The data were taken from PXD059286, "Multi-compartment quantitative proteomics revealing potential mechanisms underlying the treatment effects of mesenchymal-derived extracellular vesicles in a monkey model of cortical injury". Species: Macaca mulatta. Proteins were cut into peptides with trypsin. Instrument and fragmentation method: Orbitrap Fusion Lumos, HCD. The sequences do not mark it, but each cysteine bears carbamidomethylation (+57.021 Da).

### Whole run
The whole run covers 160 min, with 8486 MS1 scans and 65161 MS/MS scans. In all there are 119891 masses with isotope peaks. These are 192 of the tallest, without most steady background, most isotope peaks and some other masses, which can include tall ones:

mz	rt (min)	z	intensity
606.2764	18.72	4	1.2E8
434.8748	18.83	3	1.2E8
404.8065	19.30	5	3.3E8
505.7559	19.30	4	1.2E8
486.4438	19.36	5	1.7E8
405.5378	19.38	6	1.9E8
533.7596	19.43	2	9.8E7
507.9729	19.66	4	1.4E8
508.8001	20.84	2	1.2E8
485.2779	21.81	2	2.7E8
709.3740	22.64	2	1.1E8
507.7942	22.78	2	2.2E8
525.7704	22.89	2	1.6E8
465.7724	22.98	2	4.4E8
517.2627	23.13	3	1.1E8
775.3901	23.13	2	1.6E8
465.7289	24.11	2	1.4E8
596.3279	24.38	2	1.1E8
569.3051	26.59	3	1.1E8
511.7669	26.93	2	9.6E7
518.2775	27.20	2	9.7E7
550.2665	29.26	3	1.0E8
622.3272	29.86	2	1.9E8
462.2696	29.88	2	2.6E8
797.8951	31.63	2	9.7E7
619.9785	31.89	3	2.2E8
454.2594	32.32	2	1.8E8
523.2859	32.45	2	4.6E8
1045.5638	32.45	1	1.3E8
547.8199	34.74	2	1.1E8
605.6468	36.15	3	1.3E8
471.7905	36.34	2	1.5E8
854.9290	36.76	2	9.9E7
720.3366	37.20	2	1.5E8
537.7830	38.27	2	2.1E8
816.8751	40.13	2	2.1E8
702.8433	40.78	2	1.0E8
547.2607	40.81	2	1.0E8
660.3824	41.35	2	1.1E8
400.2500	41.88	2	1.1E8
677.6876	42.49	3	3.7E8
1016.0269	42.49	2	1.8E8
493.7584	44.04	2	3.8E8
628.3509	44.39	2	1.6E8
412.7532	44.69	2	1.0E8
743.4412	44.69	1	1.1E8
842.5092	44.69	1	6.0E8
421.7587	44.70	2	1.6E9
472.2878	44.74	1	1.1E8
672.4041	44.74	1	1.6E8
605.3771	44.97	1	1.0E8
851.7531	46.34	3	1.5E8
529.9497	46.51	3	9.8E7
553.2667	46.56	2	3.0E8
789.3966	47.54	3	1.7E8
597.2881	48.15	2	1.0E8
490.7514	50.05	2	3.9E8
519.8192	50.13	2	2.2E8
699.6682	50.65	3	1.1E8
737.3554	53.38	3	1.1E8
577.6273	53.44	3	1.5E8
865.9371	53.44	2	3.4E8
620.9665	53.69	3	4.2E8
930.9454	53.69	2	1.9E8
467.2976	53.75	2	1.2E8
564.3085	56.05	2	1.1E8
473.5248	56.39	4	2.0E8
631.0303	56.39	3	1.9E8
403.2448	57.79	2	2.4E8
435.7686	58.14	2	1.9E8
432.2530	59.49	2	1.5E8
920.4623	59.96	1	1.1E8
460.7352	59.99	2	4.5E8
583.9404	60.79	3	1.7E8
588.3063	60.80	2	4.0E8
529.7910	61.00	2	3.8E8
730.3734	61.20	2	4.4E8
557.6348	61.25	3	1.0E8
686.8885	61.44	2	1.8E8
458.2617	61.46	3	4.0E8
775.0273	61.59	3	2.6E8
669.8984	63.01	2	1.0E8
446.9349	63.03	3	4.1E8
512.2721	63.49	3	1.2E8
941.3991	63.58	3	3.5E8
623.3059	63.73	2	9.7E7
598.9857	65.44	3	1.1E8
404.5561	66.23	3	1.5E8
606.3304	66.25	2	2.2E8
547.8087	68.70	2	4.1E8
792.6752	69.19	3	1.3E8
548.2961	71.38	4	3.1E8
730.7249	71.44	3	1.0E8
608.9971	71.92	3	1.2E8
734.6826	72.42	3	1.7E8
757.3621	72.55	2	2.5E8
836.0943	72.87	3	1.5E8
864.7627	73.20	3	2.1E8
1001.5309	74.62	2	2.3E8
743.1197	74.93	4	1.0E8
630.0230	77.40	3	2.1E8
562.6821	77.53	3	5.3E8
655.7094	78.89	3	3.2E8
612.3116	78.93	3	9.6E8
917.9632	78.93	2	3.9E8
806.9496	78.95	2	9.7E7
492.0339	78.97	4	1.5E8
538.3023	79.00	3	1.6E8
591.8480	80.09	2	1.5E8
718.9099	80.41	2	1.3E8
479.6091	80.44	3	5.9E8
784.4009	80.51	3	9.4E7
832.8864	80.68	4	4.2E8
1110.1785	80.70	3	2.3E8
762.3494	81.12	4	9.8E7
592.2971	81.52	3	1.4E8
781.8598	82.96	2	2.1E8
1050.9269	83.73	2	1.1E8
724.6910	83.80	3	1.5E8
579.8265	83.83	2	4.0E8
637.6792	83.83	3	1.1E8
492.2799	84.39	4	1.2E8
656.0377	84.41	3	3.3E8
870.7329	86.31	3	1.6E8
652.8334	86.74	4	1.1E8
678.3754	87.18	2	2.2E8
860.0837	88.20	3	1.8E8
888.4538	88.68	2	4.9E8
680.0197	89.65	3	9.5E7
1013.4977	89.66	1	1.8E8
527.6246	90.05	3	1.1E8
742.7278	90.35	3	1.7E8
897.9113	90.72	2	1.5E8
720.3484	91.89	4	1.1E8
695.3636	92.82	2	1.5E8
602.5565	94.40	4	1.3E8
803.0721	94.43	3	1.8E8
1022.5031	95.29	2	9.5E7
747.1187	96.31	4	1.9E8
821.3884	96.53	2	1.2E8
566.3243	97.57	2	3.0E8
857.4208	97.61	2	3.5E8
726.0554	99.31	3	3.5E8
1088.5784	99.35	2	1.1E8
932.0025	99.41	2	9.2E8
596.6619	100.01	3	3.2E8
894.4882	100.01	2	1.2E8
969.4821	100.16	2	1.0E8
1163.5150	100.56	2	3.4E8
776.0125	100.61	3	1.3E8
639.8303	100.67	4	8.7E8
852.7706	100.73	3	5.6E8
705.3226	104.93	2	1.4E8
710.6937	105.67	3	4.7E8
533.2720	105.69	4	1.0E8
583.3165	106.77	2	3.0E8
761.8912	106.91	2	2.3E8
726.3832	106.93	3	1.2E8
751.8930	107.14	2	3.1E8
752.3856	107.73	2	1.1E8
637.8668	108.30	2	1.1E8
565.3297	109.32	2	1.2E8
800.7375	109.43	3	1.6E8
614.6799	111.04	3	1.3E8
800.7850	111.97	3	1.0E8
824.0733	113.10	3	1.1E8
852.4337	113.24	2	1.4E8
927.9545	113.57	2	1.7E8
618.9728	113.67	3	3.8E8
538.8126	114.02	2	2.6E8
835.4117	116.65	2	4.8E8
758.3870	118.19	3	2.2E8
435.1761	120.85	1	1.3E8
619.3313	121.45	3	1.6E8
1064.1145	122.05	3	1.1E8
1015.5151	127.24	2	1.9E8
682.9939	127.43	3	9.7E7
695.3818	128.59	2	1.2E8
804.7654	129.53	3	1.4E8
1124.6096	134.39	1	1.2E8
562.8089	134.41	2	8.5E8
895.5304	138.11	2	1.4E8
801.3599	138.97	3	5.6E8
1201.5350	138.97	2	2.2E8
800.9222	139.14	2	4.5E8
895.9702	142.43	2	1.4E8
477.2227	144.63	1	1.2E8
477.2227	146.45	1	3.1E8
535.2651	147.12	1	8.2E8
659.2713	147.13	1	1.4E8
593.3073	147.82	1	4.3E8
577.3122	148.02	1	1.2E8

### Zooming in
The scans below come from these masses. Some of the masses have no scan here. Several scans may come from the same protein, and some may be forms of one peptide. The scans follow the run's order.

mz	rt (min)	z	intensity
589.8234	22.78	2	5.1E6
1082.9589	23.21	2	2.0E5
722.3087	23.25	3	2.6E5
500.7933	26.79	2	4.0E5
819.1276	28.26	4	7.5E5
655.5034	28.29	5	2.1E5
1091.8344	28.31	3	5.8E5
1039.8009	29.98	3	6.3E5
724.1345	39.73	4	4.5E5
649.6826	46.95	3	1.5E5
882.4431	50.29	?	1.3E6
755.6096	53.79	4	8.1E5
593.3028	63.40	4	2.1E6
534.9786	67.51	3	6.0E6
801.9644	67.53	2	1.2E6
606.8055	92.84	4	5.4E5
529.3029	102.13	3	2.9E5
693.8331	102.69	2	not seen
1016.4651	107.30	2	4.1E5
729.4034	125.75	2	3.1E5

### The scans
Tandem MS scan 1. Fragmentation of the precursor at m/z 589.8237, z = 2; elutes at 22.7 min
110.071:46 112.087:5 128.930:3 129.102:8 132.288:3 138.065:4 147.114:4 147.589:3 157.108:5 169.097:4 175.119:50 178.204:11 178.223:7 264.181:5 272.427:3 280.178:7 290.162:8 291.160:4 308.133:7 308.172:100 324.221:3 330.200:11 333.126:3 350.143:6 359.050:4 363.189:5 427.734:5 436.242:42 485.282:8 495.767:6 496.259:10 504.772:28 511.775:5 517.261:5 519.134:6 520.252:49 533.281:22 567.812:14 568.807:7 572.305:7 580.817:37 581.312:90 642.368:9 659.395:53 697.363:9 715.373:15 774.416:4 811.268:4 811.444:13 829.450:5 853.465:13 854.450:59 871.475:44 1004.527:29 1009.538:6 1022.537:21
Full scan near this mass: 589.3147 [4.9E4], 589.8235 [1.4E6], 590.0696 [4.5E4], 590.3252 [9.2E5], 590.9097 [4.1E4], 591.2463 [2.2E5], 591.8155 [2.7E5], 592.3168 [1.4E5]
Ranked matches:
1. LGHPDTLNRR [very high]
Fragment annotation:
b(3)	308.172
prec-NH3²⁺	581.312
y(7)-NH3	854.450
y(5)	659.395
y(1)	175.119
b(5)	520.252
H immonium	110.071
y(7)	871.475
y(7)²⁺	436.242
prec-H2O²⁺	580.817
b(9)	1004.527
y(8)²⁺	504.772
y(9)²⁺	533.281
y(7)-H2O	853.465
y(5)²⁺	330.200
y(8)-NH3²⁺	496.259
int. PDTLNR	697.363
y(5)-NH3	642.368
b(3)-H2O	290.162
int. TLNR	485.282
a(3)	280.178
y(8)-H2O²⁺	495.767
R-NH3 immonium	112.087
y(1)-H2O	157.108
y(6)	774.416

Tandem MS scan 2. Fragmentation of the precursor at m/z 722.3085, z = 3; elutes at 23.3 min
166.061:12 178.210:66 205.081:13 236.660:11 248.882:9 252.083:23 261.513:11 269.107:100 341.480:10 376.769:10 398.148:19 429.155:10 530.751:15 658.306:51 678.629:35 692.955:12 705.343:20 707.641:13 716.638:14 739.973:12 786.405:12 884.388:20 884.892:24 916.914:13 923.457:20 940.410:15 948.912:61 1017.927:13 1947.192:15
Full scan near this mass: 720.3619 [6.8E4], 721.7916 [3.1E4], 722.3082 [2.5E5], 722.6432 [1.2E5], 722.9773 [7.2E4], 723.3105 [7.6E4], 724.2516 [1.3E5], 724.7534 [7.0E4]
Ranked matches:
1. MHEDDEGPGHHHKPGLGEDA [high]
Fragment annotation:
b(2)	269.107
y(18)²⁺	948.912
y(7)	658.306
y(19)³⁺	678.629
y(17)²⁺ iso1	884.892
y(9)	923.457
y(17)²⁺	884.388
b(3)	398.148
y(18)-NH3²⁺	940.410
prec-NH3³⁺	716.638
y(2)	205.081
y(8)	786.405

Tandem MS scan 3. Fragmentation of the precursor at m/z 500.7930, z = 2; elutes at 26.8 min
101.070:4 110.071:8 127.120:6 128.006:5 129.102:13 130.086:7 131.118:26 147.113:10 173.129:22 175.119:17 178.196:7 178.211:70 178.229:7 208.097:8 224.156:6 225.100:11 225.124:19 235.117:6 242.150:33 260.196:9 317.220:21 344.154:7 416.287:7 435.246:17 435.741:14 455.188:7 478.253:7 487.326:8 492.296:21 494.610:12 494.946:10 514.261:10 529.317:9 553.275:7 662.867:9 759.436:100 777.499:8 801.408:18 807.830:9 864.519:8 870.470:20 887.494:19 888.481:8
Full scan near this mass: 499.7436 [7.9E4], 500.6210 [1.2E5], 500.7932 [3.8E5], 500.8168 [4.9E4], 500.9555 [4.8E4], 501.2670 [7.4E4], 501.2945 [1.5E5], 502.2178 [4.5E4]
Ranked matches:
1. IQGSQAVAVK [very high]
Fragment annotation:
y(8)	759.436
b(2)	242.150
y(3)	317.220
y(9)-NH3	870.470
b(2)-NH3	225.124
y(9)	887.494
y(9)-H2O²⁺	435.246
y(9)-NH3²⁺	435.741
y(1)-H2O	129.102
y(1)	147.113
b(5)	514.261
y(5)	487.326
y(4)	416.287
y(1)-NH3	130.086
Q immonium	101.070

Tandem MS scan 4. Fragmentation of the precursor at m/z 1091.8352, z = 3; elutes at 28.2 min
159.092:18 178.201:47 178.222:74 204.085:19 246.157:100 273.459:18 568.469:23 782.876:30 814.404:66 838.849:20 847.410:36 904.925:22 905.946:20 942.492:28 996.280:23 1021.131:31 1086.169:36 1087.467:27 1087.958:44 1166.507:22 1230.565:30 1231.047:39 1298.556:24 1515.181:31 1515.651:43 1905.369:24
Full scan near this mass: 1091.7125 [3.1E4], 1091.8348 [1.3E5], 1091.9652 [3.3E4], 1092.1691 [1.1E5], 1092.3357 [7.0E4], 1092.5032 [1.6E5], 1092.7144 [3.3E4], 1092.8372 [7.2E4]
Ranked matches:
1. LTWASHEKMHEDDEGPGHHHKPGLGEDAR [low]
Fragment annotation:
y(2)	246.157
y(8)	814.404
y(16)²⁺	847.410
prec-NH3³⁺	1086.169
y(15)²⁺	782.876
b(21)²⁺	1230.565
y(9)	942.492
b(23)-H2O²⁺	1298.556
y(17)²⁺	904.925
b(20)²⁺	1166.507
W immonium	159.092

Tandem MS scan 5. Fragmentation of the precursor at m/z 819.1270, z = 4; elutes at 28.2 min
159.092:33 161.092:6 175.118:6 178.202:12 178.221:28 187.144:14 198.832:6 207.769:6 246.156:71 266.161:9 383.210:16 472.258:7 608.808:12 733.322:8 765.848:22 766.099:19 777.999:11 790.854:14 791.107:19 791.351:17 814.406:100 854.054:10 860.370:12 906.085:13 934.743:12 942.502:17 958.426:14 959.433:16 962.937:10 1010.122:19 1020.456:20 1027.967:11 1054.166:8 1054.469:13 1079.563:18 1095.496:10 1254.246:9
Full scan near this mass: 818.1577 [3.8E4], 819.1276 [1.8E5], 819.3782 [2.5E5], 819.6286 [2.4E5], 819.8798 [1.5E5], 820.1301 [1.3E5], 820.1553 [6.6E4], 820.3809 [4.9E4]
Ranked matches:
1. LTWASHEKMHEDDEGPGHHHKPGLGEDAR [high]
Fragment annotation:
y(8)	814.406
y(2)	246.156
W immonium	159.092
y(27)³⁺	1020.456
b(27)³⁺	1010.122
y(10)	1079.563
b(13)²⁺ iso1	791.351
y(9)	942.502
b(3)-H2O	383.210
b(13)²⁺	790.854
a(2)	187.144
y(26)³⁺	958.426
y(25)³⁺	934.743
y(11)²⁺	608.808
b(20)³⁺	777.999
y(20)²⁺	1095.496
int. HK	266.161
b(12)²⁺	733.322
b(4)	472.258
y(1)	175.118

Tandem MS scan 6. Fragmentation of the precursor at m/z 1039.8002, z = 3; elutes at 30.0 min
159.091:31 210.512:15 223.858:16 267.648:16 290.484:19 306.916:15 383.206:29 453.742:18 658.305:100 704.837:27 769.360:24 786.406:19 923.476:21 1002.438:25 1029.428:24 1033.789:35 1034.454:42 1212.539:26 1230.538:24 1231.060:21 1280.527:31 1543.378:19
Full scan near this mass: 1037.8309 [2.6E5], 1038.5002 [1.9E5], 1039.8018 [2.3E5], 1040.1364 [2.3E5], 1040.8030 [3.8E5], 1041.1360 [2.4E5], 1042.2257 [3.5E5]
Relative to scan 5, the neutral mass is about 156.10 Da lighter. Moved by the same mass: scan 5's y(8) to 658.305 (y(7) here), y(9) to 786.406 (y(8) here), y(10) to 923.476 (y(9) here).
Ranked matches:
1. LTWASHEKMHEDDEGPGHHHKPGLGEDA [low]
Fragment annotation:
y(7)	658.305
prec-H2O³⁺	1033.789
W immonium	159.091
b(3)-H2O	383.206
y(14)²⁺	704.837
b(21)²⁺	1230.538
y(15)²⁺	769.360
b(18)²⁺	1029.428
y(9)	923.476
y(8)	786.406

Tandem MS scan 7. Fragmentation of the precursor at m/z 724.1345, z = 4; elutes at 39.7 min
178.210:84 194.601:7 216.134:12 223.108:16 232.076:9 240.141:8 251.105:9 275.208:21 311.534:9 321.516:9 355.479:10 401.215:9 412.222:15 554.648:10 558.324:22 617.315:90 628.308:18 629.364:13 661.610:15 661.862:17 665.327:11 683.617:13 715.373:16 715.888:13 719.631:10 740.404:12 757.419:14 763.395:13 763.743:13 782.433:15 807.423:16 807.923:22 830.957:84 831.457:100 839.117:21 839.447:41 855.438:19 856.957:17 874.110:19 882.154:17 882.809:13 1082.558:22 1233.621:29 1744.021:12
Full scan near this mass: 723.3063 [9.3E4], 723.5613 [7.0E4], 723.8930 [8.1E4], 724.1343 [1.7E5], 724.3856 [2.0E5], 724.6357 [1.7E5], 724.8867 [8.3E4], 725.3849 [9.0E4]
Ranked matches: unassigned

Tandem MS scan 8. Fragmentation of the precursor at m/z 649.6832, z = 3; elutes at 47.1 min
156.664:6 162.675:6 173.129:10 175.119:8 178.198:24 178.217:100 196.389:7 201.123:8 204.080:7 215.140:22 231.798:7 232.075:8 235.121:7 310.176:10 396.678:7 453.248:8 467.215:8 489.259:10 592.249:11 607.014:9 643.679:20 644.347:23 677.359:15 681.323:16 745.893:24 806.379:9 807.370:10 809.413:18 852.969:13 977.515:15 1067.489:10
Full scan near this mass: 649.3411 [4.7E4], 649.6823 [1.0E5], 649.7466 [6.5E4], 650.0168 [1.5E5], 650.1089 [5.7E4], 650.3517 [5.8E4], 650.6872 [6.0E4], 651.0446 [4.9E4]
Ranked matches:
1. EITIHTKFPAKDVYER [high]
Fragment annotation:
y(12)²⁺	745.893
a(2)	215.140
prec-H2O³⁺	643.679
y(6)	809.413
y(5)	681.323
y(11)²⁺	677.359
y(8)	977.515
y(14)²⁺	852.969
y(8)²⁺	489.259
y(1)	175.119
int. TIHT	453.248

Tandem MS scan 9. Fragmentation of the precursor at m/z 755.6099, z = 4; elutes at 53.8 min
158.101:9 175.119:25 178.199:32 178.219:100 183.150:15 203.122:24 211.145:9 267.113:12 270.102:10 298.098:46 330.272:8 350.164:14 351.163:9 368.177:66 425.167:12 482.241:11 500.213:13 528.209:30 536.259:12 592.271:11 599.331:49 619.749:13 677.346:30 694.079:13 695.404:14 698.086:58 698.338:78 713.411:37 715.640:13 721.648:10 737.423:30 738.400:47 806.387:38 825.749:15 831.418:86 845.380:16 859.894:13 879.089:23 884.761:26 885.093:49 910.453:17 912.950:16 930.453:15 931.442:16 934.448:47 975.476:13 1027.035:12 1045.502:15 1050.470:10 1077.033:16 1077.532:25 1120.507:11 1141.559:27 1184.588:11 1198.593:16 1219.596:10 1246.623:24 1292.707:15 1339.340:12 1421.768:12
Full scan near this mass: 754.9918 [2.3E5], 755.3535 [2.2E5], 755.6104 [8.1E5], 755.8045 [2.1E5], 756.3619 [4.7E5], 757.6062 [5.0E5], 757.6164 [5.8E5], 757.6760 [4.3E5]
Ranked matches:
1. MVHCPIETQVLREPEEHQETQCIR [very high]
Fragment annotation:
y(20)³⁺	831.418
y(22)⁴⁺ iso1	698.338
b(3)	368.177
y(22)⁴⁺	698.086
y(21)³⁺ iso1	885.093
y(7)	934.448
y(6)	806.387
b(4)	528.209
y(5)	677.346
y(18)²⁺	1141.559
y(21)³⁺	884.761
y(1)	175.119
y(17)²⁺ iso1	1077.532
y(20)²⁺	1246.623
a(2)	203.122
b(15)²⁺	910.453
y(17)²⁺	1077.033
y(14)²⁺	912.950
y(22)³⁺	930.453
b(3)-H2O	350.164
a(4)	500.213
y(8)²⁺	536.259
y(9)-NH3²⁺	592.271

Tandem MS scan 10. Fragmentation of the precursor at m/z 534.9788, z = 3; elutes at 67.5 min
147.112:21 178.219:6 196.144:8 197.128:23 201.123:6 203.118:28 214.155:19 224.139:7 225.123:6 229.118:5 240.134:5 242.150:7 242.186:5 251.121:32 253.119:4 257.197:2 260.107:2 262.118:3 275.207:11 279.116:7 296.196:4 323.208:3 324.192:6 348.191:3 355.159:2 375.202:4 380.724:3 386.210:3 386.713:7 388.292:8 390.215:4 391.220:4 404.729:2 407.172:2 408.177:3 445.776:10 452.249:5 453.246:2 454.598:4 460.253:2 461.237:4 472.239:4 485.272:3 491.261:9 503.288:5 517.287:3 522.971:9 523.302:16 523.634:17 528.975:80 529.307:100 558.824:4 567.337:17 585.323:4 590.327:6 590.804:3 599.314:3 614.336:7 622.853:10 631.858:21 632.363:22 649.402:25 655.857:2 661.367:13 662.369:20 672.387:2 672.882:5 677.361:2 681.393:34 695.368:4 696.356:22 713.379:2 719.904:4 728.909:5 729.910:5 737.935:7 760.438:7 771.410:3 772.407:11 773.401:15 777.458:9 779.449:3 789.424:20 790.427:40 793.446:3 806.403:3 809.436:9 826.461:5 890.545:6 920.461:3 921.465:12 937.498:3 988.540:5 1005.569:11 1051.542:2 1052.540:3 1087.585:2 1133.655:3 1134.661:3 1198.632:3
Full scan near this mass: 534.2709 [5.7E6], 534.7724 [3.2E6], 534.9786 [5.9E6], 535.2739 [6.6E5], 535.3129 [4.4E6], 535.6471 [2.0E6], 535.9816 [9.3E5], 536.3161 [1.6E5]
Ranked matches:
1. QLVEKDLQNFLKK [very high]
Fragment annotation:
prec-NH3³⁺	529.307
prec-H2O³⁺	528.975
y(11)²⁺	681.393
y(5)	649.402
y(10)²⁺ iso1	632.363
b(6)-NH3	696.356
y(10)²⁺	631.858
y(1)	147.112
a(2)	214.155
y(9)²⁺	567.337
y(2)	275.207
y(8)	1005.569
y(10)-H2O²⁺	622.853
y(7)²⁺	445.776
b(7)-NH3	809.436
y(6)	777.458
y(3)	388.292
y(12)²⁺	737.935
b(2)-H2O	224.139
b(2)	242.150
y(6)-NH3	760.438
int. VE-CO	201.123
b(2)-NH3	225.123
y(7)	890.545
b(3)-NH3	324.192
int. VE	229.118
b(12)²⁺	728.909
b(4)-H2O	452.249
int. LK	242.186
y(8)-NH3	988.540
y(11)-NH3²⁺	672.882
y(8)²⁺	503.288
b(7)	826.461
y(11)³⁺	454.598
y(9)-NH3²⁺	558.824
b(12)-H2O²⁺	719.904
b(6)-H2O	695.368
int. VEKD	472.239
int. NFL	375.202
b(3)-H2O	323.208
b(6)-H2O²⁺	348.191
y(6)-NH3²⁺	380.724
b(10)-H2O²⁺	599.314
b(9)-NH3 iso1	1052.540
b(8)-NH3	937.498
int. NF	262.118
int. KDLQ	485.272
b(11)-H2O²⁺	655.857
y(2)-H2O	257.197
b(9)-NH3	1051.542
b(7)-H2O²⁺	404.729
y(11)-H2O²⁺	672.387
b(6)	713.379
Probable second peptide in the scan: FMQAVTGWK/2 at m/z 534.27, with b(2) 279.116, y(3) 390.215, b(3) 407.172, y(4) 491.261, y(5) 590.327, y(6) 661.367, y(7) 789.424, y(8) 920.461

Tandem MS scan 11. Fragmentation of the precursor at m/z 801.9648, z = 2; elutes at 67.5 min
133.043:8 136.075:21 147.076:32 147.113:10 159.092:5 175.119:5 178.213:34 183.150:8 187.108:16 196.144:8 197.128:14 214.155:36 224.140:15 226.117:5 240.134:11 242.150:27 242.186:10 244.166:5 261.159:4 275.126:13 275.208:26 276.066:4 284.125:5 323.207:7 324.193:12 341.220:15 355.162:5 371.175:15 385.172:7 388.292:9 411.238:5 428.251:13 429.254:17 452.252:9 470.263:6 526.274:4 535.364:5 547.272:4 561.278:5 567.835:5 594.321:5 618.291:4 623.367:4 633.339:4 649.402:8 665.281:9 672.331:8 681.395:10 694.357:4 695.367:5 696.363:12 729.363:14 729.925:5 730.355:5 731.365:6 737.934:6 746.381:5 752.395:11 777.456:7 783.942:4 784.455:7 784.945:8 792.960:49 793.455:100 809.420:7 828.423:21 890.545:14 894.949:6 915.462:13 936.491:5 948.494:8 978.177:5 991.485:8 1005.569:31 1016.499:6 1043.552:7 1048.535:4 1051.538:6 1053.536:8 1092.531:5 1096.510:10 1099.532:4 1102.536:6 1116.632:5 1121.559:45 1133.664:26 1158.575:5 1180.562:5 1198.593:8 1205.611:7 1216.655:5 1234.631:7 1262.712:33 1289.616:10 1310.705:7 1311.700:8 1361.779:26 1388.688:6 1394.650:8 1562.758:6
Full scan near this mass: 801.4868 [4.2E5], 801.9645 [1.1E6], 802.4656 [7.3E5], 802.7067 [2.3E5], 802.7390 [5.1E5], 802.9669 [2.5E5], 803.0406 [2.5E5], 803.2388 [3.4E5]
Same neutral mass as scan 10, at another charge and at about the same time. Recurring here: scan 10's y(2), y(3), y(5), y(6), y(7), y(8), y(11)²⁺ and y(12)²⁺.
Ranked matches:
1. QLVEKDLQNFLKK [very high]
Fragment annotation:
prec-NH3²⁺	793.455
prec-H2O²⁺	792.960
a(2)	214.155
y(10)	1262.712
y(8)	1005.569
b(2)	242.150
y(2)	275.208
y(9)	1133.664
y(11)	1361.779
b(2)-H2O	224.140
b(3)	341.220
y(7)	890.545
b(6)-NH3	696.363
b(3)-NH3	324.193
y(1)	147.113
int. LK	242.186
y(11)²⁺	681.395
b(4)-H2O	452.252
y(3)	388.292
b(11)-NH3	1311.700
y(5)	649.402
b(3)-H2O	323.207
y(6)	777.456
b(11)-H2O	1310.705
b(9)-NH3	1051.538
b(4)	470.263
y(12)²⁺	737.934
b(6)-H2O	695.367
y(4)	535.364
y(9)-NH3	1116.632
b(9)-NH3²⁺	526.274
int. FL	261.159

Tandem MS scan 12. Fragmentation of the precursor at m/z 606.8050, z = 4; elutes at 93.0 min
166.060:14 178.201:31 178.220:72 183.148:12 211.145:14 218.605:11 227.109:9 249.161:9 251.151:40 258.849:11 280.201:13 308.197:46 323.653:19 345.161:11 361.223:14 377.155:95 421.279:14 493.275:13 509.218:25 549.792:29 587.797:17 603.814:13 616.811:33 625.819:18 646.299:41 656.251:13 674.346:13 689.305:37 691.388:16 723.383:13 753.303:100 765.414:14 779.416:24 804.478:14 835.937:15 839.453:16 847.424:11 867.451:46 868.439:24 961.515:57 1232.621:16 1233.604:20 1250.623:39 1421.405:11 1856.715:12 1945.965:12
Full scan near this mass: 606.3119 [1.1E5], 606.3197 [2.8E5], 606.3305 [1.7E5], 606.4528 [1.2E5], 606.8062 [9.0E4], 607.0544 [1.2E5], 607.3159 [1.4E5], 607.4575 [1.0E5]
Ranked matches:
1. DHLHGPPLPQGTPPLLPM(+15.99)SCSR isolated at M+1 [high]
Fragment annotation:
y(6)	753.303
y(6)²⁺	377.155
b(8)	867.451
int. PPL	308.197
b(12)	1250.623
y(6)-CH4SO	689.305
b(12)-H2O²⁺	616.811
y(4)	509.218
b(15)²⁺	779.416
b(12)-NH3	1233.604
b(12)²⁺	625.819
a(8)	839.453
b(12)-H2O	1232.621
int. PPLL	421.279
y(5)	656.251
b(13)²⁺	674.346
int. PLPQG	493.275

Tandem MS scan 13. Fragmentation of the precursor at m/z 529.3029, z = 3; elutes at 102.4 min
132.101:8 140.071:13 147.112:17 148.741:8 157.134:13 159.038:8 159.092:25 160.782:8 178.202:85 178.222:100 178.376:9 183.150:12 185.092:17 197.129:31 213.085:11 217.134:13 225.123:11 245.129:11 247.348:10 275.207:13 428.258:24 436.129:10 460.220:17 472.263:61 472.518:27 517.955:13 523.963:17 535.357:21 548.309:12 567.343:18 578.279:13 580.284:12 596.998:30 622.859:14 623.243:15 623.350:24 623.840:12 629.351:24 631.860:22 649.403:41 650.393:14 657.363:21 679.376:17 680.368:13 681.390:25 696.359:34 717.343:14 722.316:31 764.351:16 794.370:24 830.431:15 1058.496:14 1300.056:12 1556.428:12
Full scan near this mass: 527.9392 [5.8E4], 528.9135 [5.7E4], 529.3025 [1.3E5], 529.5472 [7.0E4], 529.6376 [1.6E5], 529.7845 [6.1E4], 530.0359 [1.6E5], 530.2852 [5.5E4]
Against scan 10, this peptide measures about 17.03 Da lighter. The peaks in common include that scan's y(1), y(2), y(5), y(9)²⁺, y(10)²⁺ and y(11)²⁺. Shifted by that mass: that scan's b(2) to 225.123, b(6) to 696.359.
Ranked matches:
1. (-17.03)-QLVEKDLQNFLKK [very high]
Fragment annotation:
y(5)	649.403
b(6)	696.359
a(2)	197.129
y(11)²⁺	681.390
y(10)-NH3²⁺	623.350
y(10)²⁺	631.860
y(4)	535.357
y(9)²⁺	567.343
y(1)	147.112
y(10)-H2O²⁺	622.859
y(2)	275.207
b(2)	225.123

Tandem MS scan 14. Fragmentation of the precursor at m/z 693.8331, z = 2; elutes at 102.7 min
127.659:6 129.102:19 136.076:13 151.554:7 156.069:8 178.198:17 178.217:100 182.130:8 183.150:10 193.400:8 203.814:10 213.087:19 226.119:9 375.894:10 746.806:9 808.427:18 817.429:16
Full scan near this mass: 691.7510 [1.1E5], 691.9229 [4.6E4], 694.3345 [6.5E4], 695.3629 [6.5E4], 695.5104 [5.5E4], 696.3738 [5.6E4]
Ranked matches: no confident match

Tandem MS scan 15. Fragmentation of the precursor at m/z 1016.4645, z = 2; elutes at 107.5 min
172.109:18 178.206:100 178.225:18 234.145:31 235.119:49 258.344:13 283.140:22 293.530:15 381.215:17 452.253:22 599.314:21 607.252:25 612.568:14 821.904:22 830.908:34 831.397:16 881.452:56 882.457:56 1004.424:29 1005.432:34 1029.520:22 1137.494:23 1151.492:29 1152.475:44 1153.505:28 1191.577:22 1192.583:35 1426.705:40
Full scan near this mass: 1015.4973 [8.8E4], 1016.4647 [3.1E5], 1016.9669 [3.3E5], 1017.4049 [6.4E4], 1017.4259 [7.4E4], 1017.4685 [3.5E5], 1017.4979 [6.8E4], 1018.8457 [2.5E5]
Ranked matches:
1. AGEDPHSFYFPGQFAFSK [high]
Fragment annotation:
y(8) iso1	882.457
y(8)	881.452
b(9) iso1	1005.432
y(2)	234.145
b(10)	1151.492
b(9)	1004.424
b(6)	607.252
y(14)-NH3²⁺	821.904
y(10)	1191.577
int. PGQ	283.140
y(4)	452.253
y(5)	599.314
y(3)	381.215

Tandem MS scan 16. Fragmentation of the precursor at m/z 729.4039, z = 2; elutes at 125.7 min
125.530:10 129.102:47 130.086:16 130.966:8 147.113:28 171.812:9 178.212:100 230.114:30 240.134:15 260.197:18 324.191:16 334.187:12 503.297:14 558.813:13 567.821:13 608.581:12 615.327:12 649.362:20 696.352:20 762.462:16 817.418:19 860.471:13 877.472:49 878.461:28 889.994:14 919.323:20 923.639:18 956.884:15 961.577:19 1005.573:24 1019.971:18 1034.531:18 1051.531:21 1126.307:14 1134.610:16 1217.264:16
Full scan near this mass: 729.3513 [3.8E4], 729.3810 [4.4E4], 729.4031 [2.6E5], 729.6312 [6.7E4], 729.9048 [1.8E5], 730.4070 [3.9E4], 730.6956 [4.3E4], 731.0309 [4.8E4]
Against scan 13, this peptide measures about 128.09 Da lighter. Shared peaks include scan 13's b(6) and y(1). Shifted by that mass, divided by the ion's charge: scan 13's y(9)²⁺ to 503.297 (y(8)²⁺ here), y(10)²⁺ to 567.821 (y(9)²⁺ here).
Ranked matches:
1. (-17.03)-QLVEKDLQNFLK [very high]
Fragment annotation:
y(7)	877.472
y(1)-H2O	129.102
y(1)	147.113
y(8)	1005.573
b(9)	1051.531
y(5)	649.362
b(6)	696.352
b(9)-NH3	1034.531
y(2)	260.197
y(1)-NH3	130.086
b(3)	324.191
y(6)	762.462
y(9)	1134.610
y(8)²⁺	503.297
y(9)²⁺	567.821
y(9)-H2O²⁺	558.813

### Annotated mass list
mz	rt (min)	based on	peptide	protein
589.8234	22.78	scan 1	LGHPDTLNRR	S100A9
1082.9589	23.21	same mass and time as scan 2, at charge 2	MHEDDEGPGHHHKPGLGEDA	S100A9
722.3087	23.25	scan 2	MHEDDEGPGHHHKPGLGEDA	S100A9
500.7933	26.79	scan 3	IQGSQAVAVK	PODXL
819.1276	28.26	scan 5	LTWASHEKMHEDDEGPGHHHKPGLGEDAR	S100A9
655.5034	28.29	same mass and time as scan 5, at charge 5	LTWASHEKMHEDDEGPGHHHKPGLGEDAR	S100A9
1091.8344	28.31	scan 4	LTWASHEKMHEDDEGPGHHHKPGLGEDAR (uncertain)	S100A9, if the peptide is right
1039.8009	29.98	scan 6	LTWASHEKMHEDDEGPGHHHKPGLGEDA (uncertain)	S100A9, if the peptide is right
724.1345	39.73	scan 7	not assigned	-
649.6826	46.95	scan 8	EITIHTKFPAKDVYER	PODXL
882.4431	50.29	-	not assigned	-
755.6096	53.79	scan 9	MVHCPIETQVLREPEEHQETQCIR	RARRES2
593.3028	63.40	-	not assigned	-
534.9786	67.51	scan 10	QLVEKDLQNFLKK	S100A9
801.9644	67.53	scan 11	QLVEKDLQNFLKK	S100A9
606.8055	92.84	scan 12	DHLHGPPLPQGTPPLLPM(+15.99)SCSR isolated at M+1	Histidine-rich glycoprotein (G7MJ28)
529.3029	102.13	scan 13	(-17.03)-QLVEKDLQNFLKK	S100A9
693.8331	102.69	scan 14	not assigned	-
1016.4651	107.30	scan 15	AGEDPHSFYFPGQFAFSK	RARRES2
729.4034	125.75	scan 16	(-17.03)-QLVEKDLQNFLK	S100A9

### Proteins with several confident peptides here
- Scans 1, 2, 5, 10, 11, 13 and 16: 5 peptides of Protein S100 (S100A9, F7F8G8). These scans cover residues 26-35, 39-51 and 86-114 of its 114 residues. Scans 4 and 6 may belong here too.
- Scans 3 and 8: 2 peptides of Podocalyxin (PODXL, A0A5F7ZB91). These scans cover residues 366-391 of its 522 residues.
- Scans 9 and 15: 2 peptides of Retinoic acid receptor responder protein 2 (RARRES2, H9H322). These scans cover residues 114-137 and 141-158 of its 163 residues.